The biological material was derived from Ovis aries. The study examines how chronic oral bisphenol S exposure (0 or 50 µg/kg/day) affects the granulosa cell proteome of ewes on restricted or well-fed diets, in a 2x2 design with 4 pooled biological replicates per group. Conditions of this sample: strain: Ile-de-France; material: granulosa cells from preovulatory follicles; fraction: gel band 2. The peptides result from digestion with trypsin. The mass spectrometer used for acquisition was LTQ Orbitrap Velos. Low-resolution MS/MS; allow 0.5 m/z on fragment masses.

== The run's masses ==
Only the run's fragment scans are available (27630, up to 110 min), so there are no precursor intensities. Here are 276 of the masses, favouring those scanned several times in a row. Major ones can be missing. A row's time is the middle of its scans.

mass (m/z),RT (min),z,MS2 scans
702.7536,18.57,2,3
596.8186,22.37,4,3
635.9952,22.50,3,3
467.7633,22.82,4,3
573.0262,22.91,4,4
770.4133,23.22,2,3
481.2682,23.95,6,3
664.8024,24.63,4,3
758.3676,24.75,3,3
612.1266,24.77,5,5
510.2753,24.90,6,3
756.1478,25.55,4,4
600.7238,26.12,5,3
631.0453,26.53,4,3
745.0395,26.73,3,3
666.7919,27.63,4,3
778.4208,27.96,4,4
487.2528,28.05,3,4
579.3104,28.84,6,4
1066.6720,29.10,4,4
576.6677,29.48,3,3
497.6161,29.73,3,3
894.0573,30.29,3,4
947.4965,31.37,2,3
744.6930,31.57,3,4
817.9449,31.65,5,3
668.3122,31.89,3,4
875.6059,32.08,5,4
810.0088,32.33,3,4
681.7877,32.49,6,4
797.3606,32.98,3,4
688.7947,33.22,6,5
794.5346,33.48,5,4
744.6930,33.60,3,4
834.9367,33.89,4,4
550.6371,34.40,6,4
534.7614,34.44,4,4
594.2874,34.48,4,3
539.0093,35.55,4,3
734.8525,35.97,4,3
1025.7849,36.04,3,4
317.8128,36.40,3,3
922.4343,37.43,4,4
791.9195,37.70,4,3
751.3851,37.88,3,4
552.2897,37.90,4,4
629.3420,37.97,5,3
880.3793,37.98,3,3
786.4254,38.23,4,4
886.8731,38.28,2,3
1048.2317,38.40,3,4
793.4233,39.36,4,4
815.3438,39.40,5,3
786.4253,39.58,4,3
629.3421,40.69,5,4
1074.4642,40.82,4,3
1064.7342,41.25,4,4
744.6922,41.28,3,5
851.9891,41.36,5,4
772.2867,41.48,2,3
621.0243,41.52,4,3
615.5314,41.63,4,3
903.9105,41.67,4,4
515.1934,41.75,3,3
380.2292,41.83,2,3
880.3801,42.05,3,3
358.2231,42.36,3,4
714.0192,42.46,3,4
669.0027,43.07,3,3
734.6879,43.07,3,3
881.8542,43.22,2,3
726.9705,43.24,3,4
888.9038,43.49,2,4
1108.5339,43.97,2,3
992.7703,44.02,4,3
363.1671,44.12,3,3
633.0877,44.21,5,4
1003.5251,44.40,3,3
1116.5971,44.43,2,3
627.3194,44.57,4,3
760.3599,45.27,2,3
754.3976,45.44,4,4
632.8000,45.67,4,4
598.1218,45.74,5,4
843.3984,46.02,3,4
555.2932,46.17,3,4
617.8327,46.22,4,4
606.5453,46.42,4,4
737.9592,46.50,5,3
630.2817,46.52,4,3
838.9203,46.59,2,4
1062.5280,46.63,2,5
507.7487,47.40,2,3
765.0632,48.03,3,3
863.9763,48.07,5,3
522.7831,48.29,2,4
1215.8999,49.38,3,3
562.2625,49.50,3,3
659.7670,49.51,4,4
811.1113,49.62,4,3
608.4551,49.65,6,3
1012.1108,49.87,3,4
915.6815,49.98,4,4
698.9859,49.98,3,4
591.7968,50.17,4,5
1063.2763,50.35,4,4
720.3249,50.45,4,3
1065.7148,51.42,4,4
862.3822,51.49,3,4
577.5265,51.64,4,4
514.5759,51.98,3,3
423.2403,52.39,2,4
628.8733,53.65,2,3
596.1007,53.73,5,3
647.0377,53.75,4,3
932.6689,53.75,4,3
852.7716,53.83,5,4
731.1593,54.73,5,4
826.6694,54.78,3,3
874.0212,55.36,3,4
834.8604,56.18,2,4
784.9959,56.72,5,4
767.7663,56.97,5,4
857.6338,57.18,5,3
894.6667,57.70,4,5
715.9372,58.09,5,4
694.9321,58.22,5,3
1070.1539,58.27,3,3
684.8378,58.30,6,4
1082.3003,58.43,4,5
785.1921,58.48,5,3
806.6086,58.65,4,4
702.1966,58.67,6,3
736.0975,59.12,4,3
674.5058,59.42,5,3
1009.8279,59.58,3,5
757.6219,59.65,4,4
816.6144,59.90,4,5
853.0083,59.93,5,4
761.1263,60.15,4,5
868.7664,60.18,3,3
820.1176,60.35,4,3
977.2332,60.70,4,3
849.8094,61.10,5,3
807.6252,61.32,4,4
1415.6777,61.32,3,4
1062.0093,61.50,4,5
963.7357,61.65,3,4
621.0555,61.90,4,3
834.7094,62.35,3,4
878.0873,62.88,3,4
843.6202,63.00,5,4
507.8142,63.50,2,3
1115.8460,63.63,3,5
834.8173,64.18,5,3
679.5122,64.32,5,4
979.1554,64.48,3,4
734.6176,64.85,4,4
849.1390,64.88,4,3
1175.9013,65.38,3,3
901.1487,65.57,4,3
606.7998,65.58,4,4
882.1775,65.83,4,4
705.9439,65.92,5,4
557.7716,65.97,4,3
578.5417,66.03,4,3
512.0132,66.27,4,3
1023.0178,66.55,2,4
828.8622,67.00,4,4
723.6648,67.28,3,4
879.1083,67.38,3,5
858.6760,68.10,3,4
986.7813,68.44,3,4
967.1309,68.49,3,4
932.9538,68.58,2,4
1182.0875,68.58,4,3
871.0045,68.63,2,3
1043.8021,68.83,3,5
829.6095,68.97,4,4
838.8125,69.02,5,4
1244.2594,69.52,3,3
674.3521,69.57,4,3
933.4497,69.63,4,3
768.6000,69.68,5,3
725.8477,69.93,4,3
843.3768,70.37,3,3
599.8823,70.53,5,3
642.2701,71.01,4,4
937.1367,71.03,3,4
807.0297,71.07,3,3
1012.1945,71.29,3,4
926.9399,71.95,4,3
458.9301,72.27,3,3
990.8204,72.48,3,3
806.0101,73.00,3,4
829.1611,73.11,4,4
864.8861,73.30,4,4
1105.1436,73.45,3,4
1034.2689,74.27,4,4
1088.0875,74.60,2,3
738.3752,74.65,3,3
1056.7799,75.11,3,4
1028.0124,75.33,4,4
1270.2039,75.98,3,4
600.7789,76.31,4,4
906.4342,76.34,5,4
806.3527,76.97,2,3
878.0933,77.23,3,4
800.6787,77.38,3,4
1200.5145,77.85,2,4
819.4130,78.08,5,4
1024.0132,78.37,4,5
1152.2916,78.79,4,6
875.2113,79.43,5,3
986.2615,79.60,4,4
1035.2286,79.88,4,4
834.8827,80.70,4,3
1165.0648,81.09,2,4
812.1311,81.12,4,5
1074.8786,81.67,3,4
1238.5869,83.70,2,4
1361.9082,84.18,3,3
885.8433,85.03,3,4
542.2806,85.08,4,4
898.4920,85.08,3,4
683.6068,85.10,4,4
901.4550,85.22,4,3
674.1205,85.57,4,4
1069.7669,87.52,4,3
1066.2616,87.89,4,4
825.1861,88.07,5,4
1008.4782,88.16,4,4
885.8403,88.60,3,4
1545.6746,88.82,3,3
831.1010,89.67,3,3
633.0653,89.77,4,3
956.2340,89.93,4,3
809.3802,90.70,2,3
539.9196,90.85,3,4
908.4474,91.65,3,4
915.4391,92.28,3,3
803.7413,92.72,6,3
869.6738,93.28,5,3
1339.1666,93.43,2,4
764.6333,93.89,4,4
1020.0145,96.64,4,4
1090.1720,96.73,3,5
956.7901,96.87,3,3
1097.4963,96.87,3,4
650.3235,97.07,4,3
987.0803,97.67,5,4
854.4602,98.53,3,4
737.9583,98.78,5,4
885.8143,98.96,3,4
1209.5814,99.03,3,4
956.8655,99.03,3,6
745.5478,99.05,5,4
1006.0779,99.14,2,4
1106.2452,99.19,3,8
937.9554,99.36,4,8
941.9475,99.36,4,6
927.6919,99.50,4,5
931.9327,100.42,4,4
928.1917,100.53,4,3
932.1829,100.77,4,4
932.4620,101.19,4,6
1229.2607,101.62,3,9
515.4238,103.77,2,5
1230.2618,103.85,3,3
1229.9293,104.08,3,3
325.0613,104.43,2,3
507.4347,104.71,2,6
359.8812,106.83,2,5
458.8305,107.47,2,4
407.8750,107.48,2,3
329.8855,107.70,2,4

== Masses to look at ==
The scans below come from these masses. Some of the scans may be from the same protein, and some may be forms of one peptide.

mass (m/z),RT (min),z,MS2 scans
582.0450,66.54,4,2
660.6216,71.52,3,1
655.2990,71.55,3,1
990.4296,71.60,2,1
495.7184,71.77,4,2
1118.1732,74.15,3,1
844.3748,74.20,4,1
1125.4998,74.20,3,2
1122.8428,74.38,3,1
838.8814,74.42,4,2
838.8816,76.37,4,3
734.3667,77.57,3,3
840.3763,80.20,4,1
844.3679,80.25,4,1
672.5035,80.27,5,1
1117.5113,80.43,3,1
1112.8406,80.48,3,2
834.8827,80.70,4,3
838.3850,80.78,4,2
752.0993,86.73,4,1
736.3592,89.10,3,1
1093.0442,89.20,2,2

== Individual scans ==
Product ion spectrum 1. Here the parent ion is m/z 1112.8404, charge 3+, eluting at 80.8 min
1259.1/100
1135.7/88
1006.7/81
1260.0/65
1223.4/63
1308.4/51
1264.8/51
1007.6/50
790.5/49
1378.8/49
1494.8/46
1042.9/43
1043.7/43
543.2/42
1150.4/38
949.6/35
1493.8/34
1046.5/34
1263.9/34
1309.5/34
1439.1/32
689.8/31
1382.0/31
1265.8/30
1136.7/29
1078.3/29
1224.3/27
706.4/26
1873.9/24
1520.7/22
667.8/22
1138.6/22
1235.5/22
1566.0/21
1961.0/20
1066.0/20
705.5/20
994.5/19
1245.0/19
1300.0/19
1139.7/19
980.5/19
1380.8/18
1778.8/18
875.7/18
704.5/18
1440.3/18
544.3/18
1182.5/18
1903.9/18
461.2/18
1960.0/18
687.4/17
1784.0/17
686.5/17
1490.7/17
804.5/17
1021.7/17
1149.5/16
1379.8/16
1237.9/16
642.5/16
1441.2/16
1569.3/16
Peak identities: 642.5 [y6] | 949.6 [y8] | 1006.7 [y9] | 1135.7 [y10] | 1263.9 [y11] | 1378.8 [y12] | 1493.8 [y13] | 1042.9 [y18²⁺] | 1149.5 [y20²⁺] | 1223.4 [y21²⁺] | 1259.1 [y22²⁺] | 1308.4 [y23²⁺] | 1382.0 [y24²⁺] | 1439.1 [y25²⁺] | 1046.5 [y27³⁺] | 461.2 [b4] | 1138.6 [b10] | 704.5 [b6-H2O] | 705.5 [b6-NH3] | 804.5 [b7-NH3] | 1007.6 [y9+i] | 1136.7 [y10+i] | 1139.7 [b10+i] | 1379.8 [y12+i]
Peptide call: TVMENFVAFVDKC[+57.0215]C[+57.0215]AADDKEGC[+57.0215]FVLEGPK
Match confidence: firm
Runners-up: none close
Source protein: Albumin (ALB, P14639)

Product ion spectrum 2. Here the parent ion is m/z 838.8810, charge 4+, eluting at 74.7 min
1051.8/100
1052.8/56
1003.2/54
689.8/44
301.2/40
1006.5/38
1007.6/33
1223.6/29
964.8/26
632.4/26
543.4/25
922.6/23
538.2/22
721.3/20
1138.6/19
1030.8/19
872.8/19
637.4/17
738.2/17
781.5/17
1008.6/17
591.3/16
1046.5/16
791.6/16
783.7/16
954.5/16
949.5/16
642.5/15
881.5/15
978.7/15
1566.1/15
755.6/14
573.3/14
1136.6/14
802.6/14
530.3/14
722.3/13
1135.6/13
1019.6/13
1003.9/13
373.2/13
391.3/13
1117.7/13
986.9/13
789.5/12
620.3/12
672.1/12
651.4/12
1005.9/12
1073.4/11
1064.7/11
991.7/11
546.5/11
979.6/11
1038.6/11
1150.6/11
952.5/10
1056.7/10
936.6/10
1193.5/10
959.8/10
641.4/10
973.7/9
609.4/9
Against scan 1, this peptide measures about 16.00 Da heavier. The peaks in common include that scan's y6, y8, y9 and y10. Moved by the same mass, divided by the ion's charge: scan 1's y27³⁺ to 1051.8.
Peak identities: 301.2 [y3] | 543.4 [y5] | 642.5 [y6] | 789.5 [y7] | 949.5 [y8] | 1006.5 [y9] | 1135.6 [y10] | 632.4 [y11²⁺] | 689.8 [y12²⁺] | 978.7 [y17²⁺] | 959.8 [y25³⁺] | 1051.8 [y27³⁺] | 591.3 [b5] | 738.2 [b6] | 721.3 [b6-NH3] | 1136.6 [b10-H2O] | 1193.5 [b21-H2O²⁺]
Peptide call: TVM[+15.9949]ENFVAFVDKC[+57.0215]C[+57.0215]AADDKEGC[+57.0215]FVLEGPK
Match confidence: firm
Runners-up: none close
Source protein: Albumin (ALB, P14639)

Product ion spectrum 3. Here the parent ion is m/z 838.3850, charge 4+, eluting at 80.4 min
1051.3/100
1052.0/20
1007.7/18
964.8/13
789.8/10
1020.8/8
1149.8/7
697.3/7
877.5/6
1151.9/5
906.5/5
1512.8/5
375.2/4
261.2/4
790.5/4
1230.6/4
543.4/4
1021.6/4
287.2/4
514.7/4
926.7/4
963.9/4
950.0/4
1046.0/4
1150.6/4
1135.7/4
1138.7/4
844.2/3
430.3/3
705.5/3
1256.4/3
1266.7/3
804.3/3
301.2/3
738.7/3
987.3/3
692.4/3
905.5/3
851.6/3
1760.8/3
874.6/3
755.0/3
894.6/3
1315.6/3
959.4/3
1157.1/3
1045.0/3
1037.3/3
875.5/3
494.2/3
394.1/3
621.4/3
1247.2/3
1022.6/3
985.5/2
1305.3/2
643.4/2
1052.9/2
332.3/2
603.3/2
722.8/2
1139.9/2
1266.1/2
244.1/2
Compared with scan 1, the neutral mass is about 14.01 Da heavier. Shared peaks include that scan's b10. Shifted by that mass, divided by the ion's charge: that scan's y9 to 1020.8, y10 to 1149.8, y27³⁺ to 1051.3.
Peak identities: 430.3 [y4] | 543.4 [y5] | 789.8 [y7] | 1020.8 [y9] | 1149.8 [y10] | 905.5 [y16²⁺] | 1051.3 [y27³⁺] | 332.3 [b3] | 1138.7 [b10] | 851.6 [b14²⁺] | 705.5 [b6-NH3] | 874.6 [b8-H2O] | 1021.6 [y9+i] | 1139.9 [b10+i]
Peptide call: TVMENFVAFVDKC[+57.0215]C[+57.0215]AADDKEGC[+71.0371]FVLEGPK
Match confidence: fair
Runners-up: none close
Source protein: Albumin (ALB, P14639), if the peptide is right

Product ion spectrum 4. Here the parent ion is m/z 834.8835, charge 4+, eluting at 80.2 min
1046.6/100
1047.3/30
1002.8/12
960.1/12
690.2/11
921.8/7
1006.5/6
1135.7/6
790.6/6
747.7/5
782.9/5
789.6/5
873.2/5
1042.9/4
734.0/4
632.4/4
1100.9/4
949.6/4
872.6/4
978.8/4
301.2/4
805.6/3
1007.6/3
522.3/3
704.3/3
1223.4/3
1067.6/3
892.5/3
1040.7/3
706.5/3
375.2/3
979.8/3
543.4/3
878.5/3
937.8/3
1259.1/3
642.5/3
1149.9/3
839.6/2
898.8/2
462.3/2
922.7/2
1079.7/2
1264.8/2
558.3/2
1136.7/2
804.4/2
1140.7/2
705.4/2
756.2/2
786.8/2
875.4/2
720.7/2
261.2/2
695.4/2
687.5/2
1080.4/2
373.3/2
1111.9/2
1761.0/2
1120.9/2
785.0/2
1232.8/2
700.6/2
The same neutral mass as scan 1, in a different charge state. The peaks in common include that scan's y6, y8, y9, y10, y21²⁺ and y27³⁺.
Peak identities: 301.2 [y3] | 543.4 [y5] | 642.5 [y6] | 789.6 [y7] | 949.6 [y8] | 1006.5 [y9] | 1135.7 [y10] | 632.4 [y11²⁺] | 690.2 [y12²⁺] | 782.9 [y14²⁺] | 978.8 [y17²⁺] | 1223.4 [y21²⁺] | 1002.8 [y26³⁺] | 1046.6 [y27³⁺] | 892.5 [b8] | 558.3 [b5-NH3] | 804.4 [b7-NH3] | 875.4 [b8-NH3] | 1007.6 [y9+i] | 1136.7 [y10+i]
Peptide call: TVMENFVAFVDKC[+57.0215]C[+57.0215]AADDKEGC[+57.0215]FVLEGPK
Match confidence: firm
Runners-up: none close
Source protein: Albumin (ALB, P14639)

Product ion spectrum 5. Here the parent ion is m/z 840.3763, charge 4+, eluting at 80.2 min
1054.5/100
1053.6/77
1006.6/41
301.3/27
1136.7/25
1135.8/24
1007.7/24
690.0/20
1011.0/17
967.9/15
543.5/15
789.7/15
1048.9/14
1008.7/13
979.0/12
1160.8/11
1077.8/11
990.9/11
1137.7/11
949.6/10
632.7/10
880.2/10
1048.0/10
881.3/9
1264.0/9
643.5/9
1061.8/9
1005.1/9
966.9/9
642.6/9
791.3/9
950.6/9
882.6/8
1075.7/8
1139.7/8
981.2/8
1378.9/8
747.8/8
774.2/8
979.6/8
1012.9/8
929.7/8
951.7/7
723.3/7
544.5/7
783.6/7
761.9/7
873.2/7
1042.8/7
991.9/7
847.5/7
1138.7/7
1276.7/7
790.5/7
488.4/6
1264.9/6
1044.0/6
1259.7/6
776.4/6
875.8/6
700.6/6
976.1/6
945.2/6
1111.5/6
Against scan 4, this peptide measures about 21.97 Da heavier. Shared peaks include that scan's y3, y5, y6, y7, y8, y9, y10 and y11²⁺. Shifted by that mass, divided by the ion's charge: scan 4's y27³⁺ to 1053.6.
Peak identities: 301.3 [y3] | 543.5 [y5] | 642.6 [y6] | 789.7 [y7] | 949.6 [y8] | 1006.6 [y9] | 1135.8 [y10] | 1264.0 [y11] | 632.7 [y11²⁺] | 1378.9 [y12] | 747.8 [y13²⁺] | 1042.8 [y18²⁺] | 1160.8 [y20²⁺] | 880.2 [y23³⁺] | 966.9 [y25³⁺] | 1053.6 [y27³⁺] | 990.9 [b17²⁺] | 1048.9 [b18²⁺] | 1276.7 [b22-H2O²⁺] | 544.5 [y5+i] | 790.5 [y7+i] | 1007.7 [y9+i] | 1264.9 [y11+i]
Peptide call: TVMENFVAFVDKC[+57.0215]C[+57.0215]AADDKEGC[+57.0215]FVLEGPK + a sodium ion in place of a proton (+21.982 Da) (site open)
Match confidence: good
Runners-up: none close
Source protein: Albumin (ALB, P14639)

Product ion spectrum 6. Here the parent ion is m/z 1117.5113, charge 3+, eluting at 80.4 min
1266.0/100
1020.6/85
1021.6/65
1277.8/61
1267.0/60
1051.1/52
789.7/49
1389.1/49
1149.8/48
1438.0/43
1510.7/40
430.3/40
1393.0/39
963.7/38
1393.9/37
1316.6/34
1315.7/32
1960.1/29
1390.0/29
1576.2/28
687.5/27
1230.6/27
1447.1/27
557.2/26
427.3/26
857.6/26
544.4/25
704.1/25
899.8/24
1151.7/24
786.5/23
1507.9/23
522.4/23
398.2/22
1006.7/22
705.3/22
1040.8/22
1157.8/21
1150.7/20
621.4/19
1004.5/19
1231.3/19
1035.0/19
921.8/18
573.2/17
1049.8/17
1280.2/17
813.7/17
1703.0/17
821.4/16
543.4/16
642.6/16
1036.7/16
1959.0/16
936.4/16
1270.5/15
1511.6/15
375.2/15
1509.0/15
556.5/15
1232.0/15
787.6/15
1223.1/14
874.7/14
Compared with scan 4, the neutral mass is about 14.01 Da heavier. Recurring here: scan 4's y5, y6 and y7. Moved by the same mass, divided by the ion's charge: that scan's y8 to 963.7, y9 to 1020.6, y10 to 1149.8, y27³⁺ to 1051.1.
Peak identities: 430.3 [y4] | 543.4 [y5] | 642.6 [y6] | 789.7 [y7] | 963.7 [y8] | 1020.6 [y9] | 1149.8 [y10] | 1277.8 [y11] | 1393.0 [y12] | 1507.9 [y13] | 1049.8 [y18²⁺] | 1266.0 [y22²⁺] | 1389.1 [y24²⁺] | 1510.7 [y26²⁺] | 1051.1 [y27³⁺] | 821.4 [b7] | 1959.0 [b17] | 1036.7 [b27³⁺] | 1040.8 [y18-H2O²⁺] | 874.7 [b8-H2O] | 1021.6 [y9+i] | 1150.7 [y10+i] | 1393.9 [y12+i] | 1509.0 [y13+i]
Peptide call: TVMENFVAFVDKC[+57.0215]C[+57.0215]AADDKEGC[+71.0371]FVLEGPK
Match confidence: fair
Runners-up: none close
Source protein: Albumin (ALB, P14639), if the peptide is right

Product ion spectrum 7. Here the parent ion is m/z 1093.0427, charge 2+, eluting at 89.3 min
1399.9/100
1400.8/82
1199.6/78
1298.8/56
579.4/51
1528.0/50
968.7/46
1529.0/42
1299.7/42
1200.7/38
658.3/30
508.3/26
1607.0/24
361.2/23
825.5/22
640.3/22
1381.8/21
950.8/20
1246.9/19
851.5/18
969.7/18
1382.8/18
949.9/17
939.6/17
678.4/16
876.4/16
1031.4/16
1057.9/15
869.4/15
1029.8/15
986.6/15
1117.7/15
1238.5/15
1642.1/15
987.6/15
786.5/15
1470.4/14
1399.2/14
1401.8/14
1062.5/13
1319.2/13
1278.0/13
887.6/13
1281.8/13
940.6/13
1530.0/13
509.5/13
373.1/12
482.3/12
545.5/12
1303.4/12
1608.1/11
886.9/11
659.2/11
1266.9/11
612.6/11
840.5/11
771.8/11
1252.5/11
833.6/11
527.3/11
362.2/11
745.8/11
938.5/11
Peak identities: 361.2 [y3] | 508.3 [y4] | 579.4 [y5] | 678.4 [y6] | 825.5 [y7] | 939.6 [y8] | 1199.6 [y10] | 1298.8 [y11] | 1399.9 [y12] | 1528.0 [y13] | 1057.9 [y18²⁺] | 545.5 [b5] | 658.3 [b6] | 786.5 [b7] | 887.6 [b8] | 986.6 [b9] | 1117.7 [b10] | 1607.0 [b14] | 1381.8 [y12-H2O] | 527.3 [b5-H2O] | 640.3 [b6-H2O] | 968.7 [b9-H2O] | 659.2 [b6+i] | 940.6 [y8+i] | 969.7 [b9-H2O+i] | 1200.7 [y10+i] | 1299.7 [y11+i] | 1382.8 [y12-H2O+i] | 1400.8 [y12+i] | 1529.0 [y13+i] | 1608.1 [b14+i]
Peptide call: ATDEQLKTVMENFVAFVDK
Match confidence: firm
Runners-up: none close
Source protein: Albumin (ALB, P14639)

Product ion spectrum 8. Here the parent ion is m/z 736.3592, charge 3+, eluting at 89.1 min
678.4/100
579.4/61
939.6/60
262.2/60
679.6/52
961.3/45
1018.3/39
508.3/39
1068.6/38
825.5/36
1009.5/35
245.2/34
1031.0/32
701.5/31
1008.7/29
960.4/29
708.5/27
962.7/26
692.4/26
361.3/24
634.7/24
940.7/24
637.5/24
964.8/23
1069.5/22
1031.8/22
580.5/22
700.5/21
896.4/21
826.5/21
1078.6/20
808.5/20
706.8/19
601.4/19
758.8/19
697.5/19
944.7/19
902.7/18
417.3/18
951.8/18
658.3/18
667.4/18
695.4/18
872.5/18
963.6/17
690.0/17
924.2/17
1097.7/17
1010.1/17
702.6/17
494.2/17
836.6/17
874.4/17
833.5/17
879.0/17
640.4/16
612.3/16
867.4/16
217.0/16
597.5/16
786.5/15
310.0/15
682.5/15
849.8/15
Relative to scan 7, the neutral mass is about 21.98 Da heavier. The peaks in common include that scan's b6, b7, y3, y4, y5, y6, y7 and y8. Shifted by that mass, divided by the ion's charge: scan 7's y18²⁺ to 1068.6.
Peak identities: 262.2 [y2] | 361.3 [y3] | 508.3 [y4] | 579.4 [y5] | 678.4 [y6] | 825.5 [y7] | 939.6 [y8] | 1018.3 [y17²⁺] | 1068.6 [y18²⁺] | 417.3 [b4] | 658.3 [b6] | 786.5 [b7] | 924.2 [b16²⁺] | 1031.0 [b18²⁺] | 245.2 [y2-NH3] | 640.4 [b6-H2O] | 580.5 [y5+i] | 679.6 [y6+i] | 826.5 [y7+i] | 940.7 [y8+i]
Peptide call: ATDEQLKTVMENFVAFVDK, carrying a sodium ion in place of a proton (+21.982 Da) at an undetermined site
Match confidence: good
Runners-up: none close
Source protein: Albumin (ALB, P14639)

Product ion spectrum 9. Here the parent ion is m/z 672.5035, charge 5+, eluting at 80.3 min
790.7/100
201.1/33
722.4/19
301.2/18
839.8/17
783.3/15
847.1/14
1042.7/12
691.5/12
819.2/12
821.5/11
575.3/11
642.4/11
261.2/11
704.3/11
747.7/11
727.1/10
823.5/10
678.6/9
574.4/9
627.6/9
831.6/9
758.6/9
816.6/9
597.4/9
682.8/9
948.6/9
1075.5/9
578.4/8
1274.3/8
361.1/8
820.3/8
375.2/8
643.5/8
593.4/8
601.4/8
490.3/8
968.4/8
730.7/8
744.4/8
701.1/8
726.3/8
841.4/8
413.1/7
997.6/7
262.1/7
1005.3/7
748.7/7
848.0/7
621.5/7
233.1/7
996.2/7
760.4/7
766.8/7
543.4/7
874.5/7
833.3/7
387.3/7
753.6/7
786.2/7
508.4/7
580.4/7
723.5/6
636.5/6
Peak identities: 301.2 [y3] | 543.4 [y5] | 642.4 [y6] | 701.1 [y12²⁺] | 758.6 [y13²⁺] | 847.1 [y22³⁺] | 201.1 [b2] | 575.3 [b5] | 722.4 [b6] | 821.5 [b7] | 627.6 [b11²⁺] | 691.5 [b12²⁺] | 704.3 [b6-H2O] | 874.5 [b8-H2O] | 723.5 [b6+i]
Peptide call: TVMENFVAFVDKC[+57.0215]C[+57.0215]AADDKEGC[+57.0215]FVLEGPK with a sodium ion in place of a proton (+21.982 Da) (unlocalised)
Match confidence: tentative
Runners-up: none close
Source protein: Albumin (ALB, P14639), if the peptide is right

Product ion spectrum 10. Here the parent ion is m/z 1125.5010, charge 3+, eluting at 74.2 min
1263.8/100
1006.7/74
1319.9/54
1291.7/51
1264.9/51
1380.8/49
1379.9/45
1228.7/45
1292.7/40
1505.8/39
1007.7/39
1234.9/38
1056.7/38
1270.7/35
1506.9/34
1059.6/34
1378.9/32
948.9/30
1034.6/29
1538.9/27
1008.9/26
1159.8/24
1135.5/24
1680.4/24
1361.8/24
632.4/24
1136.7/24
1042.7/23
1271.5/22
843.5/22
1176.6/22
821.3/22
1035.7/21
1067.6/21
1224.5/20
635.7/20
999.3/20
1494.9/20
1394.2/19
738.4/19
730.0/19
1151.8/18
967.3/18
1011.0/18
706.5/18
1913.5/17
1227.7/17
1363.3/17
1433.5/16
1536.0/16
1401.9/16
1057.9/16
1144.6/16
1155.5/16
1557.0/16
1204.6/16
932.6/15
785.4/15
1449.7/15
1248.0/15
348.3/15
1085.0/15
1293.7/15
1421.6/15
Peak identities: 1006.7 [y9] | 1135.5 [y10] | 1263.8 [y11] | 1378.9 [y12] | 1042.7 [y18²⁺] | 348.3 [b3] | 1176.6 [b10] | 1291.7 [b11] | 999.3 [b17²⁺] | 1056.7 [b18²⁺] | 1361.8 [y12-NH3] | 1159.8 [b10-NH3] | 1204.6 [b21-H2O²⁺] | 932.6 [y8-NH3 or b16-H2O²⁺] | 1007.7 [y9+i] | 1264.9 [y11+i] | 1292.7 [b11+i]
Peptide call: TVM[+15.9949]ENFVAFVDKC[+57.0215]C[+57.0215]AADDKEGC[+57.0215]FVLEGPK plus a sodium ion in place of a proton (+21.982 Da), site not determined
Match confidence: tentative
Runners-up: none close
Source protein: Albumin (ALB, P14639), if the peptide is right

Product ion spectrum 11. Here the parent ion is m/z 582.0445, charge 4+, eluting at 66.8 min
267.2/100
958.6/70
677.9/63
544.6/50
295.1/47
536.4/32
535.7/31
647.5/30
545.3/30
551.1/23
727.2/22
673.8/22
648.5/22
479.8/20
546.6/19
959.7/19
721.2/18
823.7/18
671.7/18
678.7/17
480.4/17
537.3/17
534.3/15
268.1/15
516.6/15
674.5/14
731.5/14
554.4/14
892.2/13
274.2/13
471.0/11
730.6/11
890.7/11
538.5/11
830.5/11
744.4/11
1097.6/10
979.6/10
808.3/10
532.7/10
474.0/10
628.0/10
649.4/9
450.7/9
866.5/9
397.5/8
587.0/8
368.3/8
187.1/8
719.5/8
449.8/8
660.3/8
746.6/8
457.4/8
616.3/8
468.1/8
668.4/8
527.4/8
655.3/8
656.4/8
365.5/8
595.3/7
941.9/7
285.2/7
Peak identities: 516.6 [y4] | 746.6 [y6] | 958.6 [y8] | 536.4 [y9²⁺] | 587.0 [y10²⁺] | 673.8 [y11²⁺] | 449.8 [y11³⁺] | 730.6 [y12²⁺] | 823.7 [y14²⁺] | 892.2 [y15²⁺] | 595.3 [y15³⁺] | 677.9 [y17³⁺] | 295.1 [b2] | 866.5 [b7] | 979.6 [b8] | 628.0 [b10²⁺] | 527.4 [y9-H2O²⁺] | 267.2 [a2] | 368.3 [a3] | 959.7 [y8+i]
Peptide call: FFTFHADIC[+71.0371]TLPDTEKQIK
Match confidence: good
Runners-up: none close
Source protein: Albumin (ALB, P14639)

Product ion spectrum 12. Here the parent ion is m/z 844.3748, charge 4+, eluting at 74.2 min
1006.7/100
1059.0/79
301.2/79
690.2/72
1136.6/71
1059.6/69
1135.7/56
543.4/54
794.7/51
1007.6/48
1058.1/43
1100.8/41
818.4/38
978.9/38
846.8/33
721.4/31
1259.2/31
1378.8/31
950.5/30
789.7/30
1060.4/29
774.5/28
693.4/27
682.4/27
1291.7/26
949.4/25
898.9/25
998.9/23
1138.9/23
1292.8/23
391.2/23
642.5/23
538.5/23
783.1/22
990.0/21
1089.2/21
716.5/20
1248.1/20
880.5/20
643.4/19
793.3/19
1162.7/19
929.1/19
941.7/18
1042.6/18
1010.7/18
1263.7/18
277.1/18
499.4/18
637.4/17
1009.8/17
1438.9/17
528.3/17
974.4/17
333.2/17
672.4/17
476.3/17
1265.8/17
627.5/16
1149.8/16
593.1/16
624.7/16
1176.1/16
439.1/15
Relative to scan 5, the neutral mass is about 15.99 Da heavier. Shared peaks include scan 5's y3, y5, y6, y9, y10, y11, y12 and y18²⁺. Shifted by that mass, divided by the ion's charge: that scan's b17²⁺ to 998.9, y27³⁺ to 1059.0.
Peak identities: 301.2 [y3] | 543.4 [y5] | 642.5 [y6] | 1006.7 [y9] | 1135.7 [y10] | 1263.7 [y11] | 1378.8 [y12] | 690.2 [y12²⁺] | 783.1 [y14²⁺] | 818.4 [y15²⁺] | 978.9 [y17²⁺] | 1042.6 [y18²⁺] | 1149.8 [y20²⁺] | 1438.9 [y25²⁺] | 1059.0 [y27³⁺] | 499.4 [b4] | 1291.7 [b11] | 941.7 [b16²⁺] | 998.9 [b17²⁺] | 990.0 [b17-H2O²⁺] | 1176.1 [b20-H2O²⁺] | 1007.6 [y9+i] | 1292.8 [b11+i]
Peptide call: TVM[+15.9949]ENFVAFVDKC[+57.0215]C[+57.0215]AADDKEGC[+57.0215]FVLEGPK with a sodium ion in place of a proton (+21.982 Da) (unlocalised)
Match confidence: good
Runners-up: none close
Source protein: Albumin (ALB, P14639)

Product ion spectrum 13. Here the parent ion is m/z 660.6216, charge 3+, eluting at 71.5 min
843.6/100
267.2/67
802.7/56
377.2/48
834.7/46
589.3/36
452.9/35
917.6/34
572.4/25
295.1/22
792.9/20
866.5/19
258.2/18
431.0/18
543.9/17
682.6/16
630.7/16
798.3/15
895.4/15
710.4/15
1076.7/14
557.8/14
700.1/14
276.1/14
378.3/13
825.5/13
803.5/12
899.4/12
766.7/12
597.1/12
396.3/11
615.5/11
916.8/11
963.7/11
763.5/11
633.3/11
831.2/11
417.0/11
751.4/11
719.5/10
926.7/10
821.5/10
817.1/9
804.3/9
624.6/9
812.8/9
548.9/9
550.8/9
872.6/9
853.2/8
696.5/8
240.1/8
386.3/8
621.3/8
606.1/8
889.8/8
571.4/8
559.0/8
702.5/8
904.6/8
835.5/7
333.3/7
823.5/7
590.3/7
Peak identities: 276.1 [y2] | 377.2 [y3] | 589.3 [y5] | 702.5 [y6] | 1076.7 [y9] | 615.5 [y10²⁺] | 719.5 [y12²⁺] | 792.9 [y13²⁺] | 843.6 [y14²⁺] | 295.1 [b2] | 396.3 [b3] | 751.4 [b6] | 452.9 [b7²⁺] | 696.5 [b11²⁺] | 802.7 [b13²⁺] | 917.6 [b15²⁺] | 258.2 [y2-H2O] | 571.4 [y5-H2O] | 267.2 [a2] | 378.3 [y3+i] | 590.3 [y5+i]
Peptide call: FFTFHADIC[+57.0215]TLPDTEK with a calcium ion in place of two protons (+37.947 Da); the site is not settled
Match confidence: good
Runners-up: none close
Source protein: Albumin (ALB, P14639)

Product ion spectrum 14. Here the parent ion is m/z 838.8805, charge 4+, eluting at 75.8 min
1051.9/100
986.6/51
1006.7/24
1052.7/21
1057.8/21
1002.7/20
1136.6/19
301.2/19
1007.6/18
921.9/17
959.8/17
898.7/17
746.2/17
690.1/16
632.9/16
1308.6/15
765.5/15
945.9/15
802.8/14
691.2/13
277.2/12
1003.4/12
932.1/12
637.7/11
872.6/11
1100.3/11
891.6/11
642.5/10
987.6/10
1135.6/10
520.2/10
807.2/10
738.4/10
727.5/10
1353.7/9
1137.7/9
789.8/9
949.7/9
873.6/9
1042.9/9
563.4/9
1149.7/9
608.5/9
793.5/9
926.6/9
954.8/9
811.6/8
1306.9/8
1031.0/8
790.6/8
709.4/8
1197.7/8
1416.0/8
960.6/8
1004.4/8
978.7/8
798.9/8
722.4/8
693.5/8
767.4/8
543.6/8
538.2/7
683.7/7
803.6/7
The same precursor as scan 2. The peaks in common include scan 2's b6, y3, y6, y9, y10, y17²⁺ and y27³⁺.
Peak identities: 301.2 [y3] | 642.5 [y6] | 1006.7 [y9] | 1135.6 [y10] | 898.7 [y16²⁺] | 978.7 [y17²⁺] | 1042.9 [y18²⁺] | 1100.3 [y19²⁺] | 1149.7 [y20²⁺] | 872.6 [y23³⁺] | 1002.7 [y26³⁺] | 1051.9 [y27³⁺] | 738.4 [b6] | 1136.6 [b10-H2O] | 1007.6 [y9+i] | 1137.7 [b10-H2O+i]
Peptide call: TVM[+15.9949]ENFVAFVDKC[+57.0215]C[+57.0215]AADDKEGC[+57.0215]FVLEGPK
Match confidence: firm
Runners-up: none close
Source protein: Albumin (ALB, P14639)

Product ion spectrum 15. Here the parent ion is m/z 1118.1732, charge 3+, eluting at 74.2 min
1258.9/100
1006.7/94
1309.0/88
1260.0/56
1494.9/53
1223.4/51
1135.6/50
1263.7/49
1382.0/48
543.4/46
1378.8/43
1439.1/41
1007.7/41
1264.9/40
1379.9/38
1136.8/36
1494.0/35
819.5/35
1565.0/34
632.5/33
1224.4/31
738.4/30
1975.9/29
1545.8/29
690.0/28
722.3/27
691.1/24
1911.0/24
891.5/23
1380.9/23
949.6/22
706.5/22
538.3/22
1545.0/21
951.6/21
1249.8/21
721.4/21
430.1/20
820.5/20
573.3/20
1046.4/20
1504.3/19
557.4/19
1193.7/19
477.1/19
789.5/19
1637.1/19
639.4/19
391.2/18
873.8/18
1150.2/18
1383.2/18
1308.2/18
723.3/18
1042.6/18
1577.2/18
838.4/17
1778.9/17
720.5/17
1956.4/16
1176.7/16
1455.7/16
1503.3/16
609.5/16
Same neutral mass as scan 2, at another charge. Recurring here: scan 2's b6, y5, y7, y8, y9, y10 and y11²⁺.
Peak identities: 543.4 [y5] | 789.5 [y7] | 949.6 [y8] | 1006.7 [y9] | 1135.6 [y10] | 1263.7 [y11] | 632.5 [y11²⁺] | 1378.8 [y12] | 1565.0 [y14] | 1042.6 [y18²⁺] | 1223.4 [y21²⁺] | 1258.9 [y22²⁺] | 1308.2 [y23²⁺] | 1382.0 [y24²⁺] | 1439.1 [y25²⁺] | 1503.3 [y26²⁺] | 738.4 [b6] | 1778.9 [y16-NH3] | 1249.8 [y22-H2O²⁺] | 573.3 [b5-H2O] | 720.5 [b6-H2O] | 721.4 [b6-NH3] | 819.5 [b7-H2O] | 891.5 [b8-NH3] | 1193.7 [b21-H2O²⁺] | 1007.7 [y9+i] | 1136.8 [y10+i] | 1264.9 [y11+i] | 1379.9 [y12+i]
Peptide call: TVM[+15.9949]ENFVAFVDKC[+57.0215]C[+57.0215]AADDKEGC[+57.0215]FVLEGPK
Match confidence: firm
Runners-up: none close
Source protein: Albumin (ALB, P14639)

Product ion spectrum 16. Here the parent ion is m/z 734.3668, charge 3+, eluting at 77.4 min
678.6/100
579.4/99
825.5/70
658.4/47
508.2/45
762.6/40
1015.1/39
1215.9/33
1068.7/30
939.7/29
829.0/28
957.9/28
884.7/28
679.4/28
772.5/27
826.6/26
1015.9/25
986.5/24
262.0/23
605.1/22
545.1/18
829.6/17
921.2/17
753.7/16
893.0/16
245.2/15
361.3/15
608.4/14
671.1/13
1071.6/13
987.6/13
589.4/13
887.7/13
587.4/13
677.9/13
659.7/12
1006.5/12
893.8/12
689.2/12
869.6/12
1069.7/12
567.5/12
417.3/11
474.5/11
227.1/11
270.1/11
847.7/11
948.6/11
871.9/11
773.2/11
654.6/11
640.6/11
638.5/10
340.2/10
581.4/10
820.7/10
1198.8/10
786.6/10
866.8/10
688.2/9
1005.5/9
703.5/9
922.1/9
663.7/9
Relative to scan 7, the neutral mass is about 16.01 Da heavier. Shared peaks include scan 7's b8, b9, y3, y4, y5, y6, y7 and y8. Shifted by that mass: that scan's y10 to 1215.9.
Peak identities: 361.3 [y3] | 508.2 [y4] | 579.4 [y5] | 678.6 [y6] | 825.5 [y7] | 939.7 [y8] | 1068.7 [y9] | 1215.9 [y10] | 608.4 [y10²⁺] | 772.5 [y13²⁺] | 829.0 [y14²⁺] | 893.0 [y15²⁺] | 957.9 [y16²⁺] | 1015.1 [y17²⁺] | 417.3 [b4] | 658.4 [b6] | 786.6 [b7] | 887.7 [b8] | 986.5 [b9] | 567.5 [b10²⁺] | 689.2 [b12²⁺] | 762.6 [b13²⁺] | 847.7 [b15²⁺] | 921.2 [b16²⁺] | 245.2 [y2-NH3] | 270.1 [b3-H2O] | 869.6 [b8-H2O] | 826.6 [y7+i] | 987.6 [b9+i] | 1069.7 [y9+i]
Peptide call: ATDEQLKTVM[+15.9949]ENFVAFVDK
Match confidence: firm
Runners-up: none close
Source protein: Albumin (ALB, P14639)

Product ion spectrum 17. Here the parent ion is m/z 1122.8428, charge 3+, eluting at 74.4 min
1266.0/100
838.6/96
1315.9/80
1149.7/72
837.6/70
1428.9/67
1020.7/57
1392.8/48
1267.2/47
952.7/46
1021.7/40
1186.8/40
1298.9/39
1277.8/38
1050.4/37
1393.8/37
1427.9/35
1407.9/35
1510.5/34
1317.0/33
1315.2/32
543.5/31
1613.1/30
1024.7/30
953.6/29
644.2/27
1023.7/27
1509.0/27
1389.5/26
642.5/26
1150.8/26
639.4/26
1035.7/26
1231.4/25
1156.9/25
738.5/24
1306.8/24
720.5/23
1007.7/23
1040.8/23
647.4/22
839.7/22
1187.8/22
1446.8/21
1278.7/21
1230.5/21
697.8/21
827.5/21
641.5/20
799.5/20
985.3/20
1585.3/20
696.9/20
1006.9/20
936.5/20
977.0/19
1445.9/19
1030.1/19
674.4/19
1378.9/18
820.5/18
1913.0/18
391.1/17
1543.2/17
Peak identities: 543.5 [y5] | 642.5 [y6] | 1020.7 [y9] | 1149.7 [y10] | 1277.8 [y11] | 639.4 [y11²⁺] | 1392.8 [y12] | 1156.9 [y20²⁺] | 1230.5 [y21²⁺] | 1266.0 [y22²⁺] | 1315.2 [y23²⁺] | 1445.9 [y25²⁺] | 1510.5 [y26²⁺] | 738.5 [b6] | 837.6 [b7] | 1040.8 [y18-H2O²⁺] | 720.5 [b6-H2O] | 820.5 [b7-NH3 or y21³⁺] | 1021.7 [y9+i] | 1150.8 [y10+i] | 1278.7 [y11+i] | 1393.8 [y12+i]
Peptide call: TVM[+15.9949]ENFVAFVDKC[+57.0215]C[+57.0215]AADDKEGC[+71.0371]FVLEGPK
Match confidence: speculative
Runners-up: none close
Source protein: Albumin (ALB, P14639), if the peptide is right

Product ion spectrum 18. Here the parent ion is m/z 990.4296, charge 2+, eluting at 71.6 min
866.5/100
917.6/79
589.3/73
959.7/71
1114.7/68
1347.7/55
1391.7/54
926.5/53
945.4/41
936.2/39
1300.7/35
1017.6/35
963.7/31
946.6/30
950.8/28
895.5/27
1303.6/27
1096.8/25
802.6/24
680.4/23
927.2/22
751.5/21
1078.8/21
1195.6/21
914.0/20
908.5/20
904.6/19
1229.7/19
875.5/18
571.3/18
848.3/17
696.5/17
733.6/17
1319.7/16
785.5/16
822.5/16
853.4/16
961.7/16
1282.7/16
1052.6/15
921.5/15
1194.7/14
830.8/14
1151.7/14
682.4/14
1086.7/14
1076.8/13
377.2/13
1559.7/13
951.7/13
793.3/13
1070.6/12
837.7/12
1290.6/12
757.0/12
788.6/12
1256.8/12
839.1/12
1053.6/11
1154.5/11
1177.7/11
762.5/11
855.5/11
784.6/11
The same neutral mass as scan 13, in a different charge state and at about the same time. Shared peaks include scan 13's b6, b13²⁺, y3, y5 and y9.
Peak identities: 377.2 [y3] | 589.3 [y5] | 963.7 [y8] | 1076.8 [y9] | 1229.7 [y10] | 1300.7 [y11] | 680.4 [b5] | 751.5 [b6] | 904.6 [b7] | 1017.6 [b8] | 1177.7 [b9] | 1391.7 [b11] | 802.6 [b13²⁺] | 571.3 [y5-H2O] | 785.5 [y7-H2O] | 1282.7 [y11-H2O] | 733.6 [b6-H2O]
Peptide call: FFTFHADIC[+57.0215]TLPDTEK and a calcium ion in place of two protons (+37.947 Da), position not fixed by the fragments
Match confidence: good
Runners-up: none close
Source protein: Albumin (ALB, P14639)

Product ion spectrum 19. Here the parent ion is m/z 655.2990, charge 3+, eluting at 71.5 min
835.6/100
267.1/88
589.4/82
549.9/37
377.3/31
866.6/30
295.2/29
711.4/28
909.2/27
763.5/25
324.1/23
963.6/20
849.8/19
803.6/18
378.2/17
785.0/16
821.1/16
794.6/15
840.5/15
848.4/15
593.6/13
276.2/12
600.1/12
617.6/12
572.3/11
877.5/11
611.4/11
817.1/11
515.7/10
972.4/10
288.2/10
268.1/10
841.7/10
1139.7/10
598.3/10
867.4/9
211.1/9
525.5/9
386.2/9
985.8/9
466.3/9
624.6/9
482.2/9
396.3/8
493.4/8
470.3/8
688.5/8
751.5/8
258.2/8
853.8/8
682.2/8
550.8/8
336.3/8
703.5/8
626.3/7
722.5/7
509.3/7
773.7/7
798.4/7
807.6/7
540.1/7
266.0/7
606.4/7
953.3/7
Peak identities: no assignments
Peptide call: none found

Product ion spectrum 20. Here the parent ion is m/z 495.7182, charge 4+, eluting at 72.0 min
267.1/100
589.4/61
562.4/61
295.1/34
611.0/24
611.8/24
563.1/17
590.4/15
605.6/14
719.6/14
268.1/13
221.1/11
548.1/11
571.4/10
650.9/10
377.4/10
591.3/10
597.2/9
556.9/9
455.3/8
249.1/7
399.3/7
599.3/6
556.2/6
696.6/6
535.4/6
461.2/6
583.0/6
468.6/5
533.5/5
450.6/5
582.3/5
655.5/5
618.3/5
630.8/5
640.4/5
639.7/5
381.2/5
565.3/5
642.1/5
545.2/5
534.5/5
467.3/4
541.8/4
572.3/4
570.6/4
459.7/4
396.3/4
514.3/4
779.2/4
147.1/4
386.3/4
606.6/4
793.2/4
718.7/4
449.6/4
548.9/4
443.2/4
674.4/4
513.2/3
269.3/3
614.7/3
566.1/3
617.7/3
The same neutral mass as scan 13, at another charge. Recurring here: that scan's b2, b3, y3, y5 and y12²⁺.
Peak identities: 147.1 [y1] | 377.4 [y3] | 589.4 [y5] | 650.9 [y11²⁺] | 719.6 [y12²⁺] | 295.1 [b2] | 396.3 [b3] | 571.4 [y5-H2O] | 267.1 [a2] | 590.4 [y5+i]
Peptide call: FFTFHADIC[+57.0215]TLPDTEK with a calcium ion in place of two protons (+37.947 Da); the site is not settled
Match confidence: good
Runners-up: none close
Source protein: Albumin (ALB, P14639)

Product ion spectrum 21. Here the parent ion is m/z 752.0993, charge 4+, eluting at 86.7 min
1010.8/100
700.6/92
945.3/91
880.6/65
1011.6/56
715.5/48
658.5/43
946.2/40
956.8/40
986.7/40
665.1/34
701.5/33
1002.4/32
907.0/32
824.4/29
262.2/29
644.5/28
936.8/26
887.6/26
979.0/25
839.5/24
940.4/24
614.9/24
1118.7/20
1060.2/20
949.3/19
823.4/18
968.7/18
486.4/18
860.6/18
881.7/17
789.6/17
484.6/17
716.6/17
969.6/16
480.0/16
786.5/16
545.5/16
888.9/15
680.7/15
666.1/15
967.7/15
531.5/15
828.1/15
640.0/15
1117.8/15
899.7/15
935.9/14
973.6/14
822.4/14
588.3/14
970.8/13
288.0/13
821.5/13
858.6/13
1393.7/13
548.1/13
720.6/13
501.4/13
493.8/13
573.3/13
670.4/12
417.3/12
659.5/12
Compared with scan 7, the neutral mass is about 820.30 Da heavier. Recurring here: scan 7's b5, b6, b7, b8 and b9.
Peak identities: 262.2 [y2] | 839.5 [y7] | 484.6 [y8²⁺] | 665.1 [y11²⁺] | 700.6 [y12²⁺] | 823.4 [y14²⁺] | 880.6 [y15²⁺] | 1010.8 [y17²⁺] | 1060.2 [y18²⁺] | 907.0 [y23³⁺] | 979.0 [y25³⁺] | 417.3 [b4] | 545.5 [b5] | 658.5 [b6] | 786.5 [b7] | 887.6 [b8] | 986.7 [b9] | 493.8 [b9²⁺] | 501.4 [y5-H2O] | 822.4 [y7-NH3] | 968.7 [b9-H2O] | 821.5 [y21³⁺ or y7-H2O] | 945.3 [y16²⁺ or y24³⁺] | 659.5 [b6+i]
Peptide call: ATDEQLKTVMENFVAFVDKC[+57.0215]C[+57.0215]AADDK
Match confidence: firm
Runners-up: none close
Source protein: Albumin (ALB, P14639)

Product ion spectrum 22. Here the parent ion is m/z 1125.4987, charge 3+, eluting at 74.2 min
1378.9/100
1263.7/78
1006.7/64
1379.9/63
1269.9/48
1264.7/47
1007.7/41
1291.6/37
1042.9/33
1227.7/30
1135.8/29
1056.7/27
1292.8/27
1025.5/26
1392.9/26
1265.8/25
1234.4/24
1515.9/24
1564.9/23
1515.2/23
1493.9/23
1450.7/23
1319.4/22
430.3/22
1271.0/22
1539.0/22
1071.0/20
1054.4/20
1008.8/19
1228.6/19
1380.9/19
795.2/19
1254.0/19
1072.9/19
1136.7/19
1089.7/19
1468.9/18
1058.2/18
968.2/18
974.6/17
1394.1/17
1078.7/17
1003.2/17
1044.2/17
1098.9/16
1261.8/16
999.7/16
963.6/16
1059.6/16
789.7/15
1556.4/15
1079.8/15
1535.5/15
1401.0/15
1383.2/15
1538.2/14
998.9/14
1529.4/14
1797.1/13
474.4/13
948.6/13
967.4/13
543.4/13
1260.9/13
Same neutral mass as scan 12, in a different charge state and at about the same time. A modification may sit on another residue here, which would move the fragments between the two sites. Recurring here: scan 12's b11, y5, y9, y10, y11, y12 and y18²⁺.
Peak identities: 430.3 [y4] | 543.4 [y5] | 789.7 [y7] | 1006.7 [y9] | 1135.8 [y10] | 1263.7 [y11] | 1378.9 [y12] | 1493.9 [y13] | 1564.9 [y14] | 1042.9 [y18²⁺] | 1234.4 [y21²⁺] | 1269.9 [y22²⁺] | 1319.4 [y23²⁺] | 1392.9 [y24²⁺] | 1291.6 [b11] | 1056.7 [b18²⁺] | 1260.9 [y22-H2O²⁺] | 1007.7 [y9+i] | 1264.7 [y11+i] | 1292.8 [b11+i] | 1379.9 [y12+i]
Peptide call: TVM[+15.9949]ENFVAFVDKC[+57.0215]C[+57.0215]AADDKEGC[+57.0215]FVLEGPK with a sodium ion in place of a proton (+21.982 Da); the site is not settled
Match confidence: good
Runners-up: none close
Source protein: Albumin (ALB, P14639)

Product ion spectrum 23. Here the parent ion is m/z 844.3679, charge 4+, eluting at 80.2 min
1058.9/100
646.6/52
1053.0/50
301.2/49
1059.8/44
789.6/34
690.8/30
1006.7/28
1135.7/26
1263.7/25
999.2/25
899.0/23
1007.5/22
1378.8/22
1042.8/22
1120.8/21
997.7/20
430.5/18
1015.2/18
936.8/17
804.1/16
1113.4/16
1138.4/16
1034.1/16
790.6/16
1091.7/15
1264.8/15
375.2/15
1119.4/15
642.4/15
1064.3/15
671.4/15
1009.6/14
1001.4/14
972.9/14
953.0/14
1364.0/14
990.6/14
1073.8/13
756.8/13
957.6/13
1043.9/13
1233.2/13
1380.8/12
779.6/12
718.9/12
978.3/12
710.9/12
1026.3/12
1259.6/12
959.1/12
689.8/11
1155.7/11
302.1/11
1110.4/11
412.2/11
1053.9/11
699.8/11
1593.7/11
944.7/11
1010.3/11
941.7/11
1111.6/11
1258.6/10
Compared with scan 4, this peptide measures about 37.94 Da heavier. Shared peaks include that scan's y3, y6, y7, y9 and y10. Moved by the same mass, divided by the ion's charge: scan 4's y27³⁺ to 1058.9.
Peak identities: 301.2 [y3] | 430.5 [y4] | 642.4 [y6] | 789.6 [y7] | 1006.7 [y9] | 1135.7 [y10] | 1378.8 [y12] | 1042.8 [y18²⁺] | 1119.4 [y19²⁺] | 1058.9 [y27³⁺] | 646.6 [b11²⁺] | 941.7 [b16²⁺] | 999.2 [b17²⁺] | 1053.0 [y27-H2O³⁺] | 1120.8 [b19²⁺ or b10-H2O] | 1263.7 [y11 or a11] | 790.6 [y7+i] | 1007.5 [y9+i]
Peptide call: TVMENFVAFVDKC[+57.0215]C[+57.0215]AADDKEGC[+57.0215]FVLEGPK plus a calcium ion in place of two protons (+37.947 Da), site not determined
Match confidence: good
Runners-up: none close
Source protein: Albumin (ALB, P14639)

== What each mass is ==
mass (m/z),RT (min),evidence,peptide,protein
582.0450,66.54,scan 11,FFTFHADIC[+71.0371]TLPDTEKQIK,ALB
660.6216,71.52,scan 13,FFTFHADIC[+57.0215]TLPDTEK with a calcium ion in place of two protons (+37.947 Da) (unlocalised),ALB
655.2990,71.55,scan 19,unassigned,-
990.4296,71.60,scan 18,FFTFHADIC[+57.0215]TLPDTEK with a calcium ion in place of two protons (+37.947 Da); the site is not settled,ALB
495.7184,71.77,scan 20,"FFTFHADIC[+57.0215]TLPDTEK plus a calcium ion in place of two protons (+37.947 Da), site not determined",ALB
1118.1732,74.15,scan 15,TVM[+15.9949]ENFVAFVDKC[+57.0215]C[+57.0215]AADDKEGC[+57.0215]FVLEGPK,ALB
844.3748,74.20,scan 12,TVM[+15.9949]ENFVAFVDKC[+57.0215]C[+57.0215]AADDKEGC[+57.0215]FVLEGPK with a sodium ion in place of a proton (+21.982 Da) (unlocalised),ALB
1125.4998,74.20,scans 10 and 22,TVM[+15.9949]ENFVAFVDKC[+57.0215]C[+57.0215]AADDKEGC[+57.0215]FVLEGPK with a sodium ion in place of a proton (+21.982 Da); the site is not settled,ALB
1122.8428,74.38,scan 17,TVM[+15.9949]ENFVAFVDKC[+57.0215]C[+57.0215]AADDKEGC[+71.0371]FVLEGPK (only a guess),"ALB, if the peptide is right"
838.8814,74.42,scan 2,TVM[+15.9949]ENFVAFVDKC[+57.0215]C[+57.0215]AADDKEGC[+57.0215]FVLEGPK,ALB
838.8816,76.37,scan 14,TVM[+15.9949]ENFVAFVDKC[+57.0215]C[+57.0215]AADDKEGC[+57.0215]FVLEGPK,ALB
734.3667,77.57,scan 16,ATDEQLKTVM[+15.9949]ENFVAFVDK,ALB
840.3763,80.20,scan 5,TVMENFVAFVDKC[+57.0215]C[+57.0215]AADDKEGC[+57.0215]FVLEGPK with a sodium ion in place of a proton (+21.982 Da); the site is not settled,ALB
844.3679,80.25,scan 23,TVMENFVAFVDKC[+57.0215]C[+57.0215]AADDKEGC[+57.0215]FVLEGPK + a calcium ion in place of two protons (+37.947 Da) (site open),ALB
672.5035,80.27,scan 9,"TVMENFVAFVDKC[+57.0215]C[+57.0215]AADDKEGC[+57.0215]FVLEGPK and a sodium ion in place of a proton (+21.982 Da), position not fixed by the fragments (only a guess)","ALB, if the peptide is right"
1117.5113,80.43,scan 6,TVMENFVAFVDKC[+57.0215]C[+57.0215]AADDKEGC[+71.0371]FVLEGPK (uncertain),"ALB, if the peptide is right"
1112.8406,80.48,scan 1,TVMENFVAFVDKC[+57.0215]C[+57.0215]AADDKEGC[+57.0215]FVLEGPK,ALB
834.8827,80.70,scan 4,TVMENFVAFVDKC[+57.0215]C[+57.0215]AADDKEGC[+57.0215]FVLEGPK,ALB
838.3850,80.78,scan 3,TVMENFVAFVDKC[+57.0215]C[+57.0215]AADDKEGC[+71.0371]FVLEGPK (uncertain),"ALB, if the peptide is right"
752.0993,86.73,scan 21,ATDEQLKTVMENFVAFVDKC[+57.0215]C[+57.0215]AADDK,ALB
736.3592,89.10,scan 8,"ATDEQLKTVMENFVAFVDK and a sodium ion in place of a proton (+21.982 Da), position not fixed by the fragments",ALB
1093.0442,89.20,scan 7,ATDEQLKTVMENFVAFVDK,ALB

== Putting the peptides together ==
- Scans 1, 2, 4, 5, 7, 8, 11, 12, 13, 14, 15, 16, 18, 20, 21, 22 and 23: 5 peptides of Albumin (ALB, P14639). These scans cover residues 529-547 and 562-597 of its 607 residues. Scans 3, 6, 9, 10 and 17 may belong here too.